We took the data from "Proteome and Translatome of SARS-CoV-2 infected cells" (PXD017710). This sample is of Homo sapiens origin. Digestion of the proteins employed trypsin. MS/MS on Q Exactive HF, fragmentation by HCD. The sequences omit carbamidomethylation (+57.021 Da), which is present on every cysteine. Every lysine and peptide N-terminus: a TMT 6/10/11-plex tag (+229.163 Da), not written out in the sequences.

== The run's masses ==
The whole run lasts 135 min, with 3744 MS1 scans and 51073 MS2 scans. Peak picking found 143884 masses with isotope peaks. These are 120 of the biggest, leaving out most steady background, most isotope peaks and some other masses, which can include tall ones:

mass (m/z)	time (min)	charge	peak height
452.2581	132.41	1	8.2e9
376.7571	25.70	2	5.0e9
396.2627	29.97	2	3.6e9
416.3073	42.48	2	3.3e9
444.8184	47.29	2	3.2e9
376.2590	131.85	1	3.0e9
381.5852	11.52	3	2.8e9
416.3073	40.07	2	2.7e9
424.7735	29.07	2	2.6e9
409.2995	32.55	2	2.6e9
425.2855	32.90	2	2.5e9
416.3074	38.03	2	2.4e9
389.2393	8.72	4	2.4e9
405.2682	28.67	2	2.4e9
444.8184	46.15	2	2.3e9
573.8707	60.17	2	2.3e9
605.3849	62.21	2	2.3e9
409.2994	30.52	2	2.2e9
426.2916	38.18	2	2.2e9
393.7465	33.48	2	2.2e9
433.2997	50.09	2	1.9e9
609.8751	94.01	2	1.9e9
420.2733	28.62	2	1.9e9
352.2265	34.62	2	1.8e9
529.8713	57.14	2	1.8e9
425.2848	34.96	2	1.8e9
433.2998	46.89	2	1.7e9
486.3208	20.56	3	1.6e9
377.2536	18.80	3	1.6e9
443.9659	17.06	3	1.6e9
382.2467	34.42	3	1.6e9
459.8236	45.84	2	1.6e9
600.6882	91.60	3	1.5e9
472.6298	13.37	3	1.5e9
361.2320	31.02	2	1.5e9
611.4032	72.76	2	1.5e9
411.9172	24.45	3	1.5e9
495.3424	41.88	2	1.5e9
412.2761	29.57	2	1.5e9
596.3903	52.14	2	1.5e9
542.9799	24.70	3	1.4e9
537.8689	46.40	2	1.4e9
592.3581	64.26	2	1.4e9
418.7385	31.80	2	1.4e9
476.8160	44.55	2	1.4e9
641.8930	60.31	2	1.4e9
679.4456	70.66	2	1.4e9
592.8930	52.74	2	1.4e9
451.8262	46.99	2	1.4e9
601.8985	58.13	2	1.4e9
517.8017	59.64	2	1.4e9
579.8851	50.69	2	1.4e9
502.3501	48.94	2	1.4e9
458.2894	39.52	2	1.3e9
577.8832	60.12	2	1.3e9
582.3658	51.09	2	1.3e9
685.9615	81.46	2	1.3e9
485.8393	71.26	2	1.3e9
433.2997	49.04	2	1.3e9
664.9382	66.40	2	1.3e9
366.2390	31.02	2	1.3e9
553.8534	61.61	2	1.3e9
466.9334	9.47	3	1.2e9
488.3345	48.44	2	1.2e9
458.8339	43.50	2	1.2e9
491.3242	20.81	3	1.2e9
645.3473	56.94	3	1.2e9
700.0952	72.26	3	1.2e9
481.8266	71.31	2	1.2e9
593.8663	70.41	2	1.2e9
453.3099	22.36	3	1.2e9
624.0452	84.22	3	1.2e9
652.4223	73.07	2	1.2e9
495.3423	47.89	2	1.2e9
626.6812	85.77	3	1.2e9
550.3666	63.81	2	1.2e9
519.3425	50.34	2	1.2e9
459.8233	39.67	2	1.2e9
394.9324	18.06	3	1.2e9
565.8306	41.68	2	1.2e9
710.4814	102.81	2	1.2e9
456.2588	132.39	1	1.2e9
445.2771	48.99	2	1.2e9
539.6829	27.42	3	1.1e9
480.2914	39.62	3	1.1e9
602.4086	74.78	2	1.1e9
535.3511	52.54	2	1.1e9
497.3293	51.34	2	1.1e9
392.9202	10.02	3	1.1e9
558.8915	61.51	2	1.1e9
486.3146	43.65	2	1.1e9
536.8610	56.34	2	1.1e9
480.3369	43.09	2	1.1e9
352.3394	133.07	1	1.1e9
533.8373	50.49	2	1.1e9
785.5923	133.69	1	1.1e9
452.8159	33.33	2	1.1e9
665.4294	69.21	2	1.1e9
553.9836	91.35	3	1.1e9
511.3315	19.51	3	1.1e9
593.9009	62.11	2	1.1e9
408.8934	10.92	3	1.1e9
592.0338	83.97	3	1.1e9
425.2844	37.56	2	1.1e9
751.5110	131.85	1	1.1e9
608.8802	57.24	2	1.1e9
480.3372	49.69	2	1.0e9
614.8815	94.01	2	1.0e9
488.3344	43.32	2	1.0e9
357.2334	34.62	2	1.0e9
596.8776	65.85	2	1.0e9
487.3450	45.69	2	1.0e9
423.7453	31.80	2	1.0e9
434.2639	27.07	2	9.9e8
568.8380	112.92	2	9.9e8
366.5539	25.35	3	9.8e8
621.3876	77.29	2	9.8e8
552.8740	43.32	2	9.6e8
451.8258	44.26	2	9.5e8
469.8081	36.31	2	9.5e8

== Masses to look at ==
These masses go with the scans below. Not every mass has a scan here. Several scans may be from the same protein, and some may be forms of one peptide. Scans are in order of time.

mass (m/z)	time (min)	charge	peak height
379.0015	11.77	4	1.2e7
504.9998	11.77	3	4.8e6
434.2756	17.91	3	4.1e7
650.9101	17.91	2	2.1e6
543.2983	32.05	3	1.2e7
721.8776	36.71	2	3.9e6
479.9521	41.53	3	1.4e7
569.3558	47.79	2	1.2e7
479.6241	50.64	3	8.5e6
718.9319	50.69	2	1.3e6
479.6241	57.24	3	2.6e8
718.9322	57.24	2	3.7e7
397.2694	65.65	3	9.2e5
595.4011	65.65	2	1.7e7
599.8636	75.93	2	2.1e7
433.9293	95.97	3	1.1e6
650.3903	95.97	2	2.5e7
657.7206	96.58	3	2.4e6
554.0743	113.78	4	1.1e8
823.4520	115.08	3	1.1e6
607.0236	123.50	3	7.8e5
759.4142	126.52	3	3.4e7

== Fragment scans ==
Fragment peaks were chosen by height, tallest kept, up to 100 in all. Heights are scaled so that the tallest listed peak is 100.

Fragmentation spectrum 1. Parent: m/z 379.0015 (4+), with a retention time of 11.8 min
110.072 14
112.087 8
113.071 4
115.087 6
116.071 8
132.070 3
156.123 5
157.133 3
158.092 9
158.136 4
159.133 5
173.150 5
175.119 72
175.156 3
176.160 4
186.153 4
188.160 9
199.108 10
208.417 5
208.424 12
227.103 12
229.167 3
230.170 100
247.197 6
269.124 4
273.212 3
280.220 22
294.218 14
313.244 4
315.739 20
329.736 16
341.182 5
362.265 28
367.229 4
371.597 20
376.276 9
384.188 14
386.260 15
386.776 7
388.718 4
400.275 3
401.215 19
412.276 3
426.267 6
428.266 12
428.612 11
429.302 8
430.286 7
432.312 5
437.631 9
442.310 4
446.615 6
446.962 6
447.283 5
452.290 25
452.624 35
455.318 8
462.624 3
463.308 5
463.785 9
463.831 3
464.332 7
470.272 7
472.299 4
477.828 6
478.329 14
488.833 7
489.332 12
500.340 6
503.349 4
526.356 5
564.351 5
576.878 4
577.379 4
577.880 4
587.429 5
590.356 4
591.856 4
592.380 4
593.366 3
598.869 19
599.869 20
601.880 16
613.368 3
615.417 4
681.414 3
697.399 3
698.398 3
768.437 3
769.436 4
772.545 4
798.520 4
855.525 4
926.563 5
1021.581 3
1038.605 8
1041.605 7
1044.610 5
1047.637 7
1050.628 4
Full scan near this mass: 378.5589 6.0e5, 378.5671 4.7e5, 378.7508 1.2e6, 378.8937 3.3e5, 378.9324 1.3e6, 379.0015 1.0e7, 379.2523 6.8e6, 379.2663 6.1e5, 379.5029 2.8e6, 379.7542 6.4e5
Plausible peptides:
1) KAPKPER 0.85
2) something unlisted 0.15
Source protein: RNA polymerase-associated protein CTR9 homolog (CTR9, Q6PD62)
Peak identities:
* 112.087 = imm R-NH3
* 158.092 = y1-NH3
* 175.119 = y1
* 230.170 = cleaved tag
* 294.218 = b1++
* 329.736 = b2++
* 371.597 = b4+++
* 384.188 = y3-NH3
* 401.215 = y3
* 428.266 = y5++
* 446.962 = b6+++
* 463.785 = y6++
* 526.356 = internal-APK
* 587.429 = b1
* 681.414 = internal-PKPE
* 855.525 = y5
* 926.563 = y6

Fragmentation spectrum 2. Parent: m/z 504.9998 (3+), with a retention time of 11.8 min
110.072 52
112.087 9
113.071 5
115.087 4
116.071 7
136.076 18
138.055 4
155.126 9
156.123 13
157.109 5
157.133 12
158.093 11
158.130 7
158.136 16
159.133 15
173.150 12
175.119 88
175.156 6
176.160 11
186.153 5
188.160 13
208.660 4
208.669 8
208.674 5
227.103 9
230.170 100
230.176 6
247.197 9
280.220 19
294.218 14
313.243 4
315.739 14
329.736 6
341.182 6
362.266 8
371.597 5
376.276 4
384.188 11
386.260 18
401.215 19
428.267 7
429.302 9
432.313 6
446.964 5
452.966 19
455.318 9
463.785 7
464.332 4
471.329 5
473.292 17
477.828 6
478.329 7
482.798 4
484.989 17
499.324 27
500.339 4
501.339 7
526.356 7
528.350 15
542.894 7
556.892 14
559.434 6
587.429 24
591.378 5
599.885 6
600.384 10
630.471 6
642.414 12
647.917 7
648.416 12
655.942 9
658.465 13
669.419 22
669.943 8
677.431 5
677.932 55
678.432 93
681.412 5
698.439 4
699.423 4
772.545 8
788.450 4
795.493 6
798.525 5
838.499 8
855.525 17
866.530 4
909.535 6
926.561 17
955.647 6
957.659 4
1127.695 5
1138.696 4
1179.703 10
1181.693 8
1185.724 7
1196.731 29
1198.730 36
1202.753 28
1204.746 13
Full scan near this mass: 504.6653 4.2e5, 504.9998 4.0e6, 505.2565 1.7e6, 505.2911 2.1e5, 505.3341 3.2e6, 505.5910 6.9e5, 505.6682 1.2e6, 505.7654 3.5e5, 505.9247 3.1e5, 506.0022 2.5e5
The same neutral mass as scan 1, in a different charge state and at about the same time. Recurring here: that scan's b1++, b2++, y1, y3, y5, y5++, y6 and y6++.
Plausible peptides:
1) KAPKPER 0.80
2) something unlisted 0.20
Source protein: RNA polymerase-associated protein CTR9 homolog (CTR9, Q6PD62), if the peptide is right
Peak identities:
* 112.087 = imm R-NH3
* 157.109 = y1-H2O
* 158.093 = y1-NH3
* 175.119 = y1
* 230.170 = cleaved tag
* 294.218 = b1++
* 329.736 = b2++
* 384.188 = y3-NH3
* 401.215 = y3
* 428.267 = y5++
* 463.785 = y6++
* 499.324 = precursor-NH3+++
* 526.356 = internal-APK
* 556.892 = b4++
* 559.434 = a1
* 587.429 = b1
* 630.471 = a2
* 658.465 = b2
* 669.943 = b6++
* 681.412 = internal-PKPE
* 838.499 = y5-NH3
* 855.525 = y5
* 909.535 = y6-NH3
* 926.561 = y6

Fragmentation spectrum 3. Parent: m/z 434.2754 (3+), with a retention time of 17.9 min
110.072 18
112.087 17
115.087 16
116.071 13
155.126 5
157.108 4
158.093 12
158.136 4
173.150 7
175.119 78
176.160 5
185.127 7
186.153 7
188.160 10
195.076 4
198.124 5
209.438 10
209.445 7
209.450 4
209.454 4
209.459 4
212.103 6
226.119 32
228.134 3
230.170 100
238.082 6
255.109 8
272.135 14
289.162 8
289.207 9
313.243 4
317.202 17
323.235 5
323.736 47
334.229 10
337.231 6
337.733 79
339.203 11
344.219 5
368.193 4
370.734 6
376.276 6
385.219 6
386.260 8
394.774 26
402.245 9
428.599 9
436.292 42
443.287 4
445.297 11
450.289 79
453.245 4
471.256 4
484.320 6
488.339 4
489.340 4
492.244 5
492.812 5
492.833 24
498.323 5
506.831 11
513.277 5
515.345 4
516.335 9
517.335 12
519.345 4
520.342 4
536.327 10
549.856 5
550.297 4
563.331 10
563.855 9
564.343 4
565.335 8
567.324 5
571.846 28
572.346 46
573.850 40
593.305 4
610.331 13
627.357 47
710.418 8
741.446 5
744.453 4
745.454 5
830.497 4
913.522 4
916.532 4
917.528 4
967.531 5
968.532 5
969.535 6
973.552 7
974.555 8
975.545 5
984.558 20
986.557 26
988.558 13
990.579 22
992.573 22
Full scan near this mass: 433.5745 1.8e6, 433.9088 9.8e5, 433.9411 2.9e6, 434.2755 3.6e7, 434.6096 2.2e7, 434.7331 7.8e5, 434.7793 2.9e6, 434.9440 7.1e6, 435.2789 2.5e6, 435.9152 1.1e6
Plausible peptides:
1) SKPQLNR 0.99
Source protein: Large ribosomal subunit protein mL66 (MRPS18A, Q9NVS2)
Peak identities:
* 112.087 = imm R-NH3
* 157.108 = y1-H2O
* 158.093 = y1-NH3
* 175.119 = y1
* 230.170 = cleaved tag
* 272.135 = y2-NH3
* 289.162 = y2
* 289.207 = a1
* 317.202 = b1
* 337.733 = b2++
* 339.203 = internal-PQL
* 385.219 = y3-NH3
* 386.260 = b3++
* 402.245 = y3
* 428.599 = precursor-NH3+++
* 450.289 = b4++
* 453.245 = internal-PQLN
* 492.812 = y6++
* 498.323 = b5-NH3++
* 506.831 = b5++
* 513.277 = y4-NH3
* 563.855 = b6++
* 610.331 = y5-NH3
* 627.357 = y5

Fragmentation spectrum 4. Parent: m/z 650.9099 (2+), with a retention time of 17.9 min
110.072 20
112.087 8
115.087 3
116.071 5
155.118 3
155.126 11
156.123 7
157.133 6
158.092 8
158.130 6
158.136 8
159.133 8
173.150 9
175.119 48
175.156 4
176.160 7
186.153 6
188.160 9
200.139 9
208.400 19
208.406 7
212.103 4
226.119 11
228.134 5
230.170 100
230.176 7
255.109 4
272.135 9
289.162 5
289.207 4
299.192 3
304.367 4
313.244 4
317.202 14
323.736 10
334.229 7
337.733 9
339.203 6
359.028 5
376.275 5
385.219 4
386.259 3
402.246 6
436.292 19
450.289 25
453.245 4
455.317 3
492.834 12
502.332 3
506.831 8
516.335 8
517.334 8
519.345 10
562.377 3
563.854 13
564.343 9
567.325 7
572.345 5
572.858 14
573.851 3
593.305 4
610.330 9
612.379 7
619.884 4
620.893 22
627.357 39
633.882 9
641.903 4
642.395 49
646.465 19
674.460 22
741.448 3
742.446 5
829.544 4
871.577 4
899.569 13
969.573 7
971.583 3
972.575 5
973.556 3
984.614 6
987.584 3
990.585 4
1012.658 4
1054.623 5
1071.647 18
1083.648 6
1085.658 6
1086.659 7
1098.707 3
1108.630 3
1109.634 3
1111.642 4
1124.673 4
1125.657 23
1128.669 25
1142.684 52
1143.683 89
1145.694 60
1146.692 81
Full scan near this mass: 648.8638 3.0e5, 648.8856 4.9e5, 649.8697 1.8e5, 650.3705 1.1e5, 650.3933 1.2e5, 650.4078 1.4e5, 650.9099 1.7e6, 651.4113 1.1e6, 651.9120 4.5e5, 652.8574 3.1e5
The same neutral mass as scan 3, at another charge and at about the same time. Recurring here: that scan's b1, b4++, b5++, b6++, y1, y2, y3 and y5.
Plausible peptides:
1) SKPQLNR 0.95
Source protein: Large ribosomal subunit protein mL66 (MRPS18A, Q9NVS2)
Peak identities:
* 112.087 = imm R-NH3
* 158.092 = y1-NH3
* 175.119 = y1
* 230.170 = cleaved tag
* 272.135 = y2-NH3
* 289.162 = y2
* 289.207 = a1
* 317.202 = b1
* 339.203 = internal-PQL
* 385.219 = y3-NH3
* 402.246 = y3
* 450.289 = b4++
* 453.245 = internal-PQLN
* 506.831 = b5++
* 563.854 = b6++
* 610.330 = y5-NH3
* 627.357 = y5
* 641.903 = precursor-H2O++
* 642.395 = precursor-NH3++
* 646.465 = a2
* 674.460 = b2
* 871.577 = a4
* 899.569 = b4
* 984.614 = y6
* 1012.658 = b5

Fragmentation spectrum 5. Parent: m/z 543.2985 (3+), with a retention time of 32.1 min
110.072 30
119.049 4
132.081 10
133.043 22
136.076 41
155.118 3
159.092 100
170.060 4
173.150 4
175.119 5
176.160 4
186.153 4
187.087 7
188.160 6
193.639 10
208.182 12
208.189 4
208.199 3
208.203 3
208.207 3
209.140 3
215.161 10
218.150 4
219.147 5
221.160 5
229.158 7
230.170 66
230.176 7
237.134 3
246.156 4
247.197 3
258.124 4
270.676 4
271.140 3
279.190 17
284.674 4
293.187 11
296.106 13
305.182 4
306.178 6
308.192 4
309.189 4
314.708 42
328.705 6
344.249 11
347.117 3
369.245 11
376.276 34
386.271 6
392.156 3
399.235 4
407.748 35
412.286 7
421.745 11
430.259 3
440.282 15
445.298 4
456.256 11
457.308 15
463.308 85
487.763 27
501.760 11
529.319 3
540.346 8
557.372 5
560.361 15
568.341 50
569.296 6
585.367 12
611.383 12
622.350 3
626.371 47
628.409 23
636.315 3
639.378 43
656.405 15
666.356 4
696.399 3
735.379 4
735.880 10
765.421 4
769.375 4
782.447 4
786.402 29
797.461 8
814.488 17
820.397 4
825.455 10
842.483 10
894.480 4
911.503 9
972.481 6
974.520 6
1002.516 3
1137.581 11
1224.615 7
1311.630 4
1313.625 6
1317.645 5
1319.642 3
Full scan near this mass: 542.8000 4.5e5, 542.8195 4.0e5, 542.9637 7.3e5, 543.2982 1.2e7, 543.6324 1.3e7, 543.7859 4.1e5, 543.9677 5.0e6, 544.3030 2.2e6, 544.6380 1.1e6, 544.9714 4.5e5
Plausible peptides:
1) RAQAWCYSK 0.99
Source protein: Ras-related protein Rab-7a (RAB7A, P51149)
Peak identities:
* 133.043 = imm C(cam)
* 136.076 = imm Y
* 159.092 = imm W
* 193.639 = b1++
* 229.158 = b2++
* 230.170 = cleaved tag
* 258.124 = internal-AW
* 271.140 = internal-AQA
* 284.674 = b3-NH3++
* 293.187 = b3++
* 328.705 = b4++
* 347.117 = internal-WC
* 376.276 = y1
* 386.271 = b1
* 421.745 = b5++
* 440.282 = b2-NH3
* 445.298 = y2-H2O
* 457.308 = b2
* 463.308 = y2
* 501.760 = b6++
* 557.372 = a3
* 568.341 = b3-NH3
* 585.367 = b3
* 626.371 = y3
* 628.409 = a4
* 639.378 = b4-NH3
* 656.405 = b4
* 769.375 = y4-NH3
* 786.402 = y4
* 814.488 = a5
* 825.455 = b5-NH3
* 842.483 = b5
* 972.481 = y5
* 974.520 = a6
* 1002.516 = b6

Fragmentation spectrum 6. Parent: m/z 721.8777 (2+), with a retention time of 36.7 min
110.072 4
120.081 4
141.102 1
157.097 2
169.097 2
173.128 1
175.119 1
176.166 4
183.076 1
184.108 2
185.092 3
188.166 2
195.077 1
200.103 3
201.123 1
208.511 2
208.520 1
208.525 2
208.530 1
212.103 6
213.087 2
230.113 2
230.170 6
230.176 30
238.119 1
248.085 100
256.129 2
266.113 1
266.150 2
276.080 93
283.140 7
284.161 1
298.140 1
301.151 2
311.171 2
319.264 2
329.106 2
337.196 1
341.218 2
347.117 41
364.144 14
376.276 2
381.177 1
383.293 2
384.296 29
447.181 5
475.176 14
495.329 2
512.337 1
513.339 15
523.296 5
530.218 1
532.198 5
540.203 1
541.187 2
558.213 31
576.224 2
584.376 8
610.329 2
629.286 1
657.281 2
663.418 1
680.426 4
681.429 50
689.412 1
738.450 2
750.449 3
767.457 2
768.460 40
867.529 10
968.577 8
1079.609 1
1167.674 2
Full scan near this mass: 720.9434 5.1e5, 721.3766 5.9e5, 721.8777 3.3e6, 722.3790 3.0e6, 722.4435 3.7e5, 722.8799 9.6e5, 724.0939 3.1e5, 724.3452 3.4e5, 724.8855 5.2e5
Plausible peptides: unknown

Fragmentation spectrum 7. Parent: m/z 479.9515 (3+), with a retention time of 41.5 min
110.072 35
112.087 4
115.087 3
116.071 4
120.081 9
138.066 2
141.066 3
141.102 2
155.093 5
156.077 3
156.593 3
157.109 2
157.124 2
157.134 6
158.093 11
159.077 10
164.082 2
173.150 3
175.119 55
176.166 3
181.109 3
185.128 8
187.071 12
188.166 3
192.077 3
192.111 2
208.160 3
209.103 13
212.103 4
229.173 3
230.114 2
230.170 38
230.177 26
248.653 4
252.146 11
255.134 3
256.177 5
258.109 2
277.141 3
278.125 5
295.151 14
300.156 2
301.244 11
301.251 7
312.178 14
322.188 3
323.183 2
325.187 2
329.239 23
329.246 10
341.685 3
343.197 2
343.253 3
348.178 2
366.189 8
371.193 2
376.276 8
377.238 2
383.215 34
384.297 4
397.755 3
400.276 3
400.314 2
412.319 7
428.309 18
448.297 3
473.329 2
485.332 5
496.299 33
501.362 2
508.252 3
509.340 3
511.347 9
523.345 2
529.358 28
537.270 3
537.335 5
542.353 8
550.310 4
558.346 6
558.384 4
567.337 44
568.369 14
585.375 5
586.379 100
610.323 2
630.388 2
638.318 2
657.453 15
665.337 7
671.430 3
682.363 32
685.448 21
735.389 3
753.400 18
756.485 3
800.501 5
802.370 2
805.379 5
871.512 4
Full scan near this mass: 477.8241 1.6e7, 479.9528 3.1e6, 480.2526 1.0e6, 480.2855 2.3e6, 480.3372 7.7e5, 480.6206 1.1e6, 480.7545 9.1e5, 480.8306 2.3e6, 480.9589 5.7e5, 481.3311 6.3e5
Plausible peptides:
1) VVTGVAN[Deamidated]ALAHR 0.99
Source protein: Hemoglobin fetal subunit beta (P02081, Bos taurus) (or a close relative), a common contaminant
Peak identities:
* 110.072 = imm H
* 112.087 = imm R-NH3
* 141.066 = internal-TG-H2O
* 156.593 = y2++
* 157.109 = y1-H2O
* 157.134 = internal-AL-CO
* 158.093 = y1-NH3
* 159.077 = internal-TG
* 175.119 = y1
* 181.109 = internal-AH-CO
* 185.128 = internal-AL
* 187.071 = internal-AN[Deamidated]
* 192.111 = y3++
* 209.103 = internal-AH
* 230.170 = cleaved tag
* 248.653 = y4++
* 258.109 = internal-AN[Deamidated]A
* 295.151 = y2-NH3
* 300.156 = internal-N[Deamidated]AL
* 301.244 = a1
* 312.178 = y2
* 322.188 = internal-LAH
* 329.239 = b1
* 341.685 = y6++
* 366.189 = y3-NH3
* 371.193 = internal-AN[Deamidated]AL
* 383.215 = y3
* 400.314 = a2
* 428.309 = b2
* 496.299 = y4
* 501.362 = a3
* 511.347 = b3-H2O
* 529.358 = b3
* 550.310 = y5-NH3
* 558.384 = a4
* 567.337 = y5
* 568.369 = b4-H2O
* 586.379 = b4
* 657.453 = a5
* 665.337 = y6-NH3
* 682.363 = y6
* 685.448 = b5
* 753.400 = y7
* 756.485 = b6
* 871.512 = b7

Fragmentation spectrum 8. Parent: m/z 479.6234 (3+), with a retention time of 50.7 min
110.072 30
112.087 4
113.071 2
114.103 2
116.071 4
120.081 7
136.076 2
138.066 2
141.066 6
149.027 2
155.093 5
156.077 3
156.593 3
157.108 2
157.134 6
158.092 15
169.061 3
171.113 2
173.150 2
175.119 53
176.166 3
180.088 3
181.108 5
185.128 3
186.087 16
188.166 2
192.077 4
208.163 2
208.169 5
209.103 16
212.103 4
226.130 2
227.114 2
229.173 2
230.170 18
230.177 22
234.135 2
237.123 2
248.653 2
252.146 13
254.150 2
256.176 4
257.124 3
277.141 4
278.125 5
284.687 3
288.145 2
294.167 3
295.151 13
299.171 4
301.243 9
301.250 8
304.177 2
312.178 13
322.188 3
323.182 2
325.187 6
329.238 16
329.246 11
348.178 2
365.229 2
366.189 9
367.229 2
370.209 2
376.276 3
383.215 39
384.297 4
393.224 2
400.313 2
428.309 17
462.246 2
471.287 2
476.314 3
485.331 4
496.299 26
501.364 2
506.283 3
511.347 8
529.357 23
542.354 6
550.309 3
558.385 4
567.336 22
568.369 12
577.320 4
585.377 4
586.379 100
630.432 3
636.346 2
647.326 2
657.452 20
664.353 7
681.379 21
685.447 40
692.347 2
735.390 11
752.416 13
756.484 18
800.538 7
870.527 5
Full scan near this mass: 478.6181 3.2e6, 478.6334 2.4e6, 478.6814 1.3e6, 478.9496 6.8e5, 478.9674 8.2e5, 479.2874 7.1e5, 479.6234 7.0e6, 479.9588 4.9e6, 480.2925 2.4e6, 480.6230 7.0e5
Relative to scan 7, the neutral mass is about 0.98 Da lighter. Shared peaks include that scan's b6, y1, y2, y2++, y3, y4, y4++ and y5. Shifted by that mass: scan 7's b7 to 870.527, y6 to 681.379, y7 to 752.416.
Plausible peptides:
1) VVTGVANALAHR 0.99
Source protein: Hemoglobin fetal subunit beta (P02081, Bos taurus) (or a close relative), a common contaminant
Peak identities:
* 110.072 = imm H
* 112.087 = imm R-NH3
* 156.593 = y2++
* 157.108 = y1-H2O
* 157.134 = internal-AL-CO
* 158.092 = y1-NH3
* 171.113 = internal-VA
* 175.119 = y1
* 181.108 = internal-AH-CO
* 185.128 = internal-AL
* 186.087 = internal-AN
* 209.103 = internal-AH
* 230.170 = cleaved tag
* 248.653 = y4++
* 257.124 = internal-ANA
* 294.167 = y2-H2O
* 295.151 = y2-NH3
* 299.171 = internal-NAL
* 301.243 = a1
* 312.178 = y2
* 322.188 = internal-LAH
* 329.238 = b1
* 366.189 = y3-NH3
* 370.209 = internal-ANAL
* 383.215 = y3
* 393.224 = internal-ALAH
* 400.313 = a2
* 428.309 = b2
* 496.299 = y4
* 501.364 = a3
* 511.347 = b3-H2O
* 529.357 = b3
* 550.309 = y5-NH3
* 558.385 = a4
* 567.336 = y5
* 568.369 = b4-H2O
* 586.379 = b4
* 657.452 = a5
* 664.353 = y6-NH3
* 681.379 = y6
* 685.447 = b5
* 735.390 = y7-NH3
* 752.416 = y7
* 756.484 = b6
* 870.527 = b7

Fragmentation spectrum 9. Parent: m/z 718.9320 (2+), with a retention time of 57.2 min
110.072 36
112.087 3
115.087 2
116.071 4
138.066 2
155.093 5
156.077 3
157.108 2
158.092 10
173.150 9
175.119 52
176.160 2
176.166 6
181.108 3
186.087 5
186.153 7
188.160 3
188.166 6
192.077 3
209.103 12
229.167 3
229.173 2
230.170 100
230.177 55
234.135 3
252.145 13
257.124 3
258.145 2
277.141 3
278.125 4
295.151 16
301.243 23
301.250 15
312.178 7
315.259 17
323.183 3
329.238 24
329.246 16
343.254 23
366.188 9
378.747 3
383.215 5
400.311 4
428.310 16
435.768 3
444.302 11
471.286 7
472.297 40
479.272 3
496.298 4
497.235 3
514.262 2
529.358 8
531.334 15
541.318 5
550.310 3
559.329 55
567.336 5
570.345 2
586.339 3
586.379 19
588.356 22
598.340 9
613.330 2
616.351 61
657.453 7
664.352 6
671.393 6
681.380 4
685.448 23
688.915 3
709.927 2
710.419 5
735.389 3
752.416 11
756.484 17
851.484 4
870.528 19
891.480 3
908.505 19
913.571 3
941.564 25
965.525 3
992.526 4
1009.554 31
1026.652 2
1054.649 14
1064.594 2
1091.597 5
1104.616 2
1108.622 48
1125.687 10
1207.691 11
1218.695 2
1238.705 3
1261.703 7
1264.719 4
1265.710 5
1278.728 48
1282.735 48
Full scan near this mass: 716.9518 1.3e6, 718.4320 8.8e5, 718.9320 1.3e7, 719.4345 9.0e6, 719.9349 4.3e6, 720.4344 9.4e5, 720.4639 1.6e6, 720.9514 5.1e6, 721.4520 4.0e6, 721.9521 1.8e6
Same neutral mass as scan 8, in a different charge state, but 6 min later. The peaks in common include that scan's b7, y1, y2, y3, y4, y5, y6 and y7.
Plausible peptides:
1) VVTGVANALAHR 0.99
Source protein: Hemoglobin fetal subunit beta (P02081, Bos taurus) (or a close relative), a common contaminant
Peak identities:
* 110.072 = imm H
* 112.087 = imm R-NH3
* 157.108 = y1-H2O
* 158.092 = y1-NH3
* 175.119 = y1
* 181.108 = internal-AH-CO
* 186.087 = internal-AN
* 209.103 = internal-AH
* 230.170 = cleaved tag
* 257.124 = internal-ANA
* 258.145 = internal-VTG
* 295.151 = y2-NH3
* 301.243 = a1
* 312.178 = y2
* 329.238 = b1
* 366.188 = y3-NH3
* 383.215 = y3
* 400.311 = a2
* 428.310 = b2
* 479.272 = y4-NH3
* 496.298 = y4
* 529.358 = b3
* 550.310 = y5-NH3
* 567.336 = y5
* 586.379 = b4
* 657.453 = a5
* 664.352 = y6-NH3
* 681.380 = y6
* 685.448 = b5
* 709.927 = precursor-H2O++
* 710.419 = precursor-NH3++
* 735.389 = y7-NH3
* 752.416 = y7
* 756.484 = b6
* 851.484 = y8
* 870.528 = b7
* 891.480 = y9-NH3
* 908.505 = y9
* 913.571 = a8
* 941.564 = b8
* 992.526 = y10-NH3
* 1009.554 = y10
* 1026.652 = a9
* 1054.649 = b9
* 1091.597 = y11-NH3
* 1108.622 = y11
* 1125.687 = b10

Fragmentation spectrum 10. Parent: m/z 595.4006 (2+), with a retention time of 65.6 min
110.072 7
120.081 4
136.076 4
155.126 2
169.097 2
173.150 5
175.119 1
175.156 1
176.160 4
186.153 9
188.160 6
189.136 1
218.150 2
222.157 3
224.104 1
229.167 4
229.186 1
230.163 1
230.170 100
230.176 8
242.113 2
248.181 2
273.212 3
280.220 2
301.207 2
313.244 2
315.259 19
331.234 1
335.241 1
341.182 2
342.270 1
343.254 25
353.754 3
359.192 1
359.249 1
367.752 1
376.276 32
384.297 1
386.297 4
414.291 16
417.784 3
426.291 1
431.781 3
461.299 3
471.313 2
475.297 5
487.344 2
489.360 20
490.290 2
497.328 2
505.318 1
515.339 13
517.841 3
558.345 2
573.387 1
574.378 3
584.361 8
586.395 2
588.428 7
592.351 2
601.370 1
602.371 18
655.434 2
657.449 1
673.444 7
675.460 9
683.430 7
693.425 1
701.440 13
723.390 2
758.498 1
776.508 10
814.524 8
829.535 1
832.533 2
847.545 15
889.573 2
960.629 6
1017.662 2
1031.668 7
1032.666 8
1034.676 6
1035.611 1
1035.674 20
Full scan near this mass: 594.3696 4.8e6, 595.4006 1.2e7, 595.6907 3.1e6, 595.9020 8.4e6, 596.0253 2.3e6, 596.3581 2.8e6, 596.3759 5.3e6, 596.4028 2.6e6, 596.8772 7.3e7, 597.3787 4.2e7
Plausible peptides:
1) LATSVLK 0.99
Source protein: RNA polymerase-associated protein CTR9 homolog (CTR9, Q6PD62)
Peak identities:
* 230.170 = cleaved tag
* 315.259 = a1
* 343.254 = b1
* 359.192 = internal-ATSV
* 359.249 = y1-NH3
* 376.276 = y1
* 386.297 = a2
* 414.291 = b2
* 487.344 = a3
* 489.360 = y2
* 497.328 = b3-H2O
* 515.339 = b3
* 574.378 = a4
* 584.361 = b4-H2O
* 586.395 = precursor-H2O++
* 588.428 = y3
* 602.371 = b4
* 657.449 = y4-H2O
* 673.444 = a5
* 675.460 = y4
* 683.430 = b5-H2O
* 701.440 = b5
* 758.498 = y5-H2O
* 776.508 = y5
* 814.524 = b6
* 829.535 = y6-H2O
* 847.545 = y6

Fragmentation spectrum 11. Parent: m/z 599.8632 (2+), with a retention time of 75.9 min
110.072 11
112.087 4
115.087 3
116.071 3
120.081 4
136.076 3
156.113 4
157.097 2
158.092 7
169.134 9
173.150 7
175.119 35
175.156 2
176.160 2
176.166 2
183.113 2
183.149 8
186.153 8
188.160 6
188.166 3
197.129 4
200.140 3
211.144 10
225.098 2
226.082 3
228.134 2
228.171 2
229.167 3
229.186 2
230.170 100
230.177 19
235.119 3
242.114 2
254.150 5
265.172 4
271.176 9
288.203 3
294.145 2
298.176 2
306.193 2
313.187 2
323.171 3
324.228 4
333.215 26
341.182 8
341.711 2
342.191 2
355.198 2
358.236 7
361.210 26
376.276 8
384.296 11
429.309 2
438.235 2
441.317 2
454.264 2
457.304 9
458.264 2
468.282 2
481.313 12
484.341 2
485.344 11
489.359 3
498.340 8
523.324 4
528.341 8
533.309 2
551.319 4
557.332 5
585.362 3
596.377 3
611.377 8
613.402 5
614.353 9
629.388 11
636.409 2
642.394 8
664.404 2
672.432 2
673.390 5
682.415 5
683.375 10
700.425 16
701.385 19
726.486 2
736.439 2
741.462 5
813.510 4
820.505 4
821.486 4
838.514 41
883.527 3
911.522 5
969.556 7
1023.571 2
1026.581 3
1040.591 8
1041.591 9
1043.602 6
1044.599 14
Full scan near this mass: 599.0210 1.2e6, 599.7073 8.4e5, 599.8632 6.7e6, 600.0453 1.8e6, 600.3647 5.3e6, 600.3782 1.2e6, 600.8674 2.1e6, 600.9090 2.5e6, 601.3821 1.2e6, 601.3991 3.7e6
Plausible peptides:
1) MPVGSPLLR 0.99
Source protein: Large ribosomal subunit protein mL66 (MRPS18A, Q9NVS2)
Peak identities:
* 112.087 = imm R-NH3
* 158.092 = y1-NH3
* 175.119 = y1
* 230.170 = cleaved tag
* 242.114 = internal-GSP
* 254.150 = internal-PVG
* 271.176 = y2-NH3
* 288.203 = y2
* 298.176 = internal-SPL
* 313.187 = y6-NH3++
* 324.228 = internal-PLL
* 333.215 = a1
* 341.182 = internal-PVGS
* 355.198 = internal-GSPL
* 361.210 = b1
* 438.235 = internal-PVGSP
* 458.264 = b2
* 481.313 = y4-NH3
* 498.340 = y4
* 551.319 = internal-PVGSPL
* 557.332 = b3
* 614.353 = b4
* 642.394 = y6
* 673.390 = a5
* 683.375 = b5-H2O
* 701.385 = b5
* 741.462 = y7
* 820.505 = y8-H2O
* 821.486 = y8-NH3
* 838.514 = y8
* 883.527 = a7
* 911.522 = b7

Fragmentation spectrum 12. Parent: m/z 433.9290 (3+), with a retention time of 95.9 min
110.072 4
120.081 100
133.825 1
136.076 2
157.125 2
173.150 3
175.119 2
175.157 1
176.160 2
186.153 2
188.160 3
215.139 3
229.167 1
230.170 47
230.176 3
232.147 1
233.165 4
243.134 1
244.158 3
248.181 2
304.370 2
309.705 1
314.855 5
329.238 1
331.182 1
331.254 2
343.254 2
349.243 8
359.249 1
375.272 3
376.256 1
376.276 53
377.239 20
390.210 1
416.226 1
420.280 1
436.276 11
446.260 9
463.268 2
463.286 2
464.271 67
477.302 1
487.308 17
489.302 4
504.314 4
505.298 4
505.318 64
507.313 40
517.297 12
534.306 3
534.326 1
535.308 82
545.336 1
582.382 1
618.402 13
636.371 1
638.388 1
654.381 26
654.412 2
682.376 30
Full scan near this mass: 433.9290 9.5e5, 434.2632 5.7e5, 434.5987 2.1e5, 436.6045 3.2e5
Plausible peptides:
1) FSAFLEK 0.99
Source protein: Glycogen phosphorylase, brain form (PYGB, P11216)
Peak identities:
* 120.081 = imm F
* 215.139 = internal-LE-CO
* 230.170 = cleaved tag
* 243.134 = internal-LE
* 244.158 = y2-H2O++
* 309.705 = y3++
* 349.243 = a1
* 359.249 = y1-NH3
* 376.276 = y1
* 377.239 = b1
* 436.276 = a2
* 446.260 = b2-H2O
* 464.271 = b2
* 487.308 = y2-H2O
* 505.318 = y2
* 507.313 = a3
* 517.297 = b3-H2O
* 535.308 = b3
* 618.402 = y3
* 654.381 = a4
* 682.376 = b4

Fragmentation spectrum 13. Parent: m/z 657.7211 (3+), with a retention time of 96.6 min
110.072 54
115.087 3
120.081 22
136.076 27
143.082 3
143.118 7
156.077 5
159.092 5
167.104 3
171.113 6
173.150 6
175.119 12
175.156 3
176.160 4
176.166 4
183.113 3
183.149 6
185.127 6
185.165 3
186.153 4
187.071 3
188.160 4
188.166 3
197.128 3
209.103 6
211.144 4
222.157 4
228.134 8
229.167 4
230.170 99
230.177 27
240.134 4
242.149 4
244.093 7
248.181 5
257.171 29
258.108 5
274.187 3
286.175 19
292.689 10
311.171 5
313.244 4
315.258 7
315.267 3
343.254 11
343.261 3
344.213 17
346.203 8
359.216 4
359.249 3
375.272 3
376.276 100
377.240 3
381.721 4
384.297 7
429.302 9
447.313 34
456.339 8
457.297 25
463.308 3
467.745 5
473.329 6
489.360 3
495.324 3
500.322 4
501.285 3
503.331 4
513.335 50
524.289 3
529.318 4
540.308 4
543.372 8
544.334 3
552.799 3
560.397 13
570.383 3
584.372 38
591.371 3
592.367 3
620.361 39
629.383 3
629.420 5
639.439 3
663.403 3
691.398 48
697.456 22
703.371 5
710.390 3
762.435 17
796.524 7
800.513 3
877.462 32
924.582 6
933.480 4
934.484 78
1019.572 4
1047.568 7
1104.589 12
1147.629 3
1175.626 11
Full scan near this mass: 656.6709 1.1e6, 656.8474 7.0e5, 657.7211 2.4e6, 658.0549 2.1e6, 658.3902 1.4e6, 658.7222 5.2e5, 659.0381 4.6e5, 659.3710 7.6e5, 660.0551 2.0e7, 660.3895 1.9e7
Plausible peptides:
1) NLYAAN[Deamidated]GIGAVLAHK 0.99
Source protein: RNA polymerase-associated protein CTR9 homolog (CTR9, Q6PD62)
Peak identities:
* 110.072 = imm H
* 115.087 = internal-AA-CO
* 136.076 = imm Y
* 143.082 = internal-AA
* 143.118 = internal-GI-CO
* 171.113 = internal-GI
* 185.127 = internal-LA
* 187.071 = internal-AN[Deamidated]
* 209.103 = internal-AH
* 228.134 = internal-GIG
* 230.170 = cleaved tag
* 242.149 = internal-IGA
* 244.093 = internal-AN[Deamidated]G
* 257.171 = y2++
* 258.108 = internal-AAN[Deamidated]
* 292.689 = y3++
* 344.213 = b1
* 359.249 = y1-NH3
* 376.276 = y1
* 429.302 = a2
* 457.297 = b2
* 495.324 = y2-H2O
* 513.335 = y2
* 584.372 = y3
* 592.367 = a3
* 620.361 = b3
* 663.403 = a4
* 691.398 = b4
* 697.456 = y4
* 762.435 = b5
* 796.524 = y5
* 877.462 = b6
* 924.582 = y7
* 934.484 = b7
* 1019.572 = a8
* 1047.568 = b8
* 1104.589 = b9
* 1147.629 = a10
* 1175.626 = b10

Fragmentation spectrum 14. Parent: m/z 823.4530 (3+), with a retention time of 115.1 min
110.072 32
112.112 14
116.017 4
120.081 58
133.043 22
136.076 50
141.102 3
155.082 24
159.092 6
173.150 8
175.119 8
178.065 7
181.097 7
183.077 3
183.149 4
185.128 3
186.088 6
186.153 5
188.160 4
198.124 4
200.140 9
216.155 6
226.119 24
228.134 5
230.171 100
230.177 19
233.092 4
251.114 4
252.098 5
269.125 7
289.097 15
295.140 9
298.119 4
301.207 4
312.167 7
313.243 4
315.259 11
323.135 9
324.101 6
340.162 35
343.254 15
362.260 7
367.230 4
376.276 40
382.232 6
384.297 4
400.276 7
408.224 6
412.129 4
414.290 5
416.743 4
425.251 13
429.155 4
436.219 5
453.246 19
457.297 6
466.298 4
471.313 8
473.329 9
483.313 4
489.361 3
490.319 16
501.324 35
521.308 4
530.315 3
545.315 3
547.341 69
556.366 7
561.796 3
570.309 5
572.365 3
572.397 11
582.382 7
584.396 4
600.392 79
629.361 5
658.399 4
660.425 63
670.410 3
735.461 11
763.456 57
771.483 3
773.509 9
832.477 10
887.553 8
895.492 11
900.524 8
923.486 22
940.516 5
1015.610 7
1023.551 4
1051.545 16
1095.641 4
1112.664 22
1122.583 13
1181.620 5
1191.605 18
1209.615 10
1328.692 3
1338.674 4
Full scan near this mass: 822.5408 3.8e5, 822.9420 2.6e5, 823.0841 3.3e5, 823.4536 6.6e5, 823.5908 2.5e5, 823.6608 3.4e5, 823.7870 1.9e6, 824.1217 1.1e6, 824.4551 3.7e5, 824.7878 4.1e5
Plausible peptides:
1) LGTVYCQASFPGANIIGNK 0.99
Source protein: Glucocorticoid receptor (NR3C1, P04150)
Peak identities:
* 120.081 = imm F
* 133.043 = imm C(cam)
* 136.076 = imm Y
* 155.082 = internal-PG
* 186.088 = internal-AN
* 200.140 = internal-NI-CO
* 226.119 = internal-PGA
* 228.134 = internal-NI
* 230.171 = cleaved tag
* 289.097 = internal-CQ
* 315.259 = a1
* 324.101 = internal-YC
* 340.162 = internal-PGAN
* 343.254 = b1
* 376.276 = y1
* 400.276 = b2
* 453.246 = internal-PGANI
* 473.329 = a3
* 483.313 = b3-H2O
* 490.319 = y2
* 501.324 = b3
* 530.315 = y3-NH3
* 547.341 = y3
* 572.397 = a4
* 582.382 = b4-H2O
* 600.392 = b4
* 660.425 = y4
* 735.461 = a5
* 763.456 = b5
* 773.509 = y5
* 887.553 = y6
* 895.492 = a6
* 923.486 = b6
* 1015.610 = y8
* 1023.551 = a7
* 1051.545 = b7
* 1095.641 = y9-NH3
* 1112.664 = y9
* 1122.583 = b8
* 1181.620 = a9
* 1191.605 = b9-H2O
* 1209.615 = b9
* 1338.674 = b10-H2O

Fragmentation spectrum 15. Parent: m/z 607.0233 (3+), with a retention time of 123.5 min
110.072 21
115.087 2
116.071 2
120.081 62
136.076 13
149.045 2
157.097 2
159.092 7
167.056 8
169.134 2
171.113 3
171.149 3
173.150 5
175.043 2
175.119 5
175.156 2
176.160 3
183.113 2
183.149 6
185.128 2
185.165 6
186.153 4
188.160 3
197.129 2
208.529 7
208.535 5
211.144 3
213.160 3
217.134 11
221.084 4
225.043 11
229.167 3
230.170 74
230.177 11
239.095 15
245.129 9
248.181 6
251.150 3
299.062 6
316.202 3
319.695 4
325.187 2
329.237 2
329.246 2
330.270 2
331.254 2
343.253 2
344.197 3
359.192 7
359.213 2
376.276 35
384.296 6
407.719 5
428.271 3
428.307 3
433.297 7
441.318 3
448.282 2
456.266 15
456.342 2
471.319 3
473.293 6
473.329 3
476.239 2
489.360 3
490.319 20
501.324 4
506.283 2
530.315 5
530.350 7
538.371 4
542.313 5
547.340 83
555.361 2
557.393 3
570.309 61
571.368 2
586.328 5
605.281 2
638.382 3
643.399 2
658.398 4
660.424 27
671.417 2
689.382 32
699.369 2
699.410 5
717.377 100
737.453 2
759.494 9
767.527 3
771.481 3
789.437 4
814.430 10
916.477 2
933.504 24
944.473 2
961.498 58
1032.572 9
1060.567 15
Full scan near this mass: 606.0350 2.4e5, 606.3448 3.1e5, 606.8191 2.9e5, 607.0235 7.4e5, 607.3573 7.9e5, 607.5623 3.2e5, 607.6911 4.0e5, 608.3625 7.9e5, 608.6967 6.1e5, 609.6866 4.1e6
Plausible peptides:
1) PENFPFVVLGNK 0.99
Source protein: Ras-related protein Rab-7a (RAB7A, P51149)
Peak identities:
* 120.081 = imm F
* 171.113 = internal-LG
* 185.165 = internal-VL-CO
* 213.160 = internal-VL
* 217.134 = internal-FP-CO
* 230.170 = cleaved tag
* 245.129 = internal-FP
* 344.197 = internal-PFV
* 376.276 = y1
* 428.271 = a2
* 456.266 = b2
* 473.293 = y2-NH3
* 490.319 = y2
* 530.315 = y3-NH3
* 542.313 = a3
* 547.340 = y3
* 570.309 = b3
* 643.399 = y4-NH3
* 660.424 = y4
* 689.382 = a4
* 699.369 = b4-H2O
* 717.377 = b4
* 759.494 = y5
* 814.430 = b5
* 933.504 = a6
* 944.473 = b6-NH3
* 961.498 = b6
* 1032.572 = a7
* 1060.567 = b7

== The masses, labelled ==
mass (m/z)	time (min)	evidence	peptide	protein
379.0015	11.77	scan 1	KAPKPER	CTR9
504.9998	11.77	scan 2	KAPKPER (uncertain)	CTR9, if the peptide is right
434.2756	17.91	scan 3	SKPQLNR	MRPS18A
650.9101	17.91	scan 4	SKPQLNR	MRPS18A
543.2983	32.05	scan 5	RAQAWCYSK	RAB7A
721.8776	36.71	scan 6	unknown	-
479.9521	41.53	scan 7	VVTGVAN[Deamidated]ALAHR	Hemoglobin fetal subunit beta (P02081) of Bos taurus (or a close relative), a contaminant
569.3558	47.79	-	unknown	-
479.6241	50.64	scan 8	VVTGVANALAHR	Hemoglobin fetal subunit beta (P02081) of Bos taurus (or a close relative), a contaminant
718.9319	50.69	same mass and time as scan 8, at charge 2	VVTGVANALAHR	Hemoglobin fetal subunit beta (P02081) of Bos taurus (or a close relative), a contaminant
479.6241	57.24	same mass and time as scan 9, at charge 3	VVTGVANALAHR	Hemoglobin fetal subunit beta (P02081) of Bos taurus (or a close relative), a contaminant
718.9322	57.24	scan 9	VVTGVANALAHR	Hemoglobin fetal subunit beta (P02081) of Bos taurus (or a close relative), a contaminant
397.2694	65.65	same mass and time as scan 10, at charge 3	LATSVLK	CTR9
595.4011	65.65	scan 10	LATSVLK	CTR9
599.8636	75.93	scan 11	MPVGSPLLR	MRPS18A
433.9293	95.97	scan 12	FSAFLEK	PYGB
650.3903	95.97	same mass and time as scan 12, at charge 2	FSAFLEK	PYGB
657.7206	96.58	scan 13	NLYAAN[Deamidated]GIGAVLAHK	CTR9
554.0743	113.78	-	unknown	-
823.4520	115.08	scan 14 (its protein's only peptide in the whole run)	LGTVYCQASFPGANIIGNK	NR3C1 (rests on one peptide)
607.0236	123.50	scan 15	PENFPFVVLGNK	RAB7A
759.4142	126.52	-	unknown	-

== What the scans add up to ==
- Scans 1, 10 and 13: 3 peptides of RNA polymerase-associated protein CTR9 homolog (CTR9, Q6PD62). These scans cover residues 646-660, 764-770 and 993-999 of its 1173 residues. Scan 2 may belong here too.
- Scans 3, 4 and 11: 2 peptides of Large ribosomal subunit protein mL66 (MRPS18A, Q9NVS2). These scans cover residues 143-149 and 174-182 of its 196 residues.
- Scans 5 and 15: 2 peptides of Ras-related protein Rab-7a (RAB7A, P51149). These scans cover residues 115-126 and 138-146 of its 207 residues.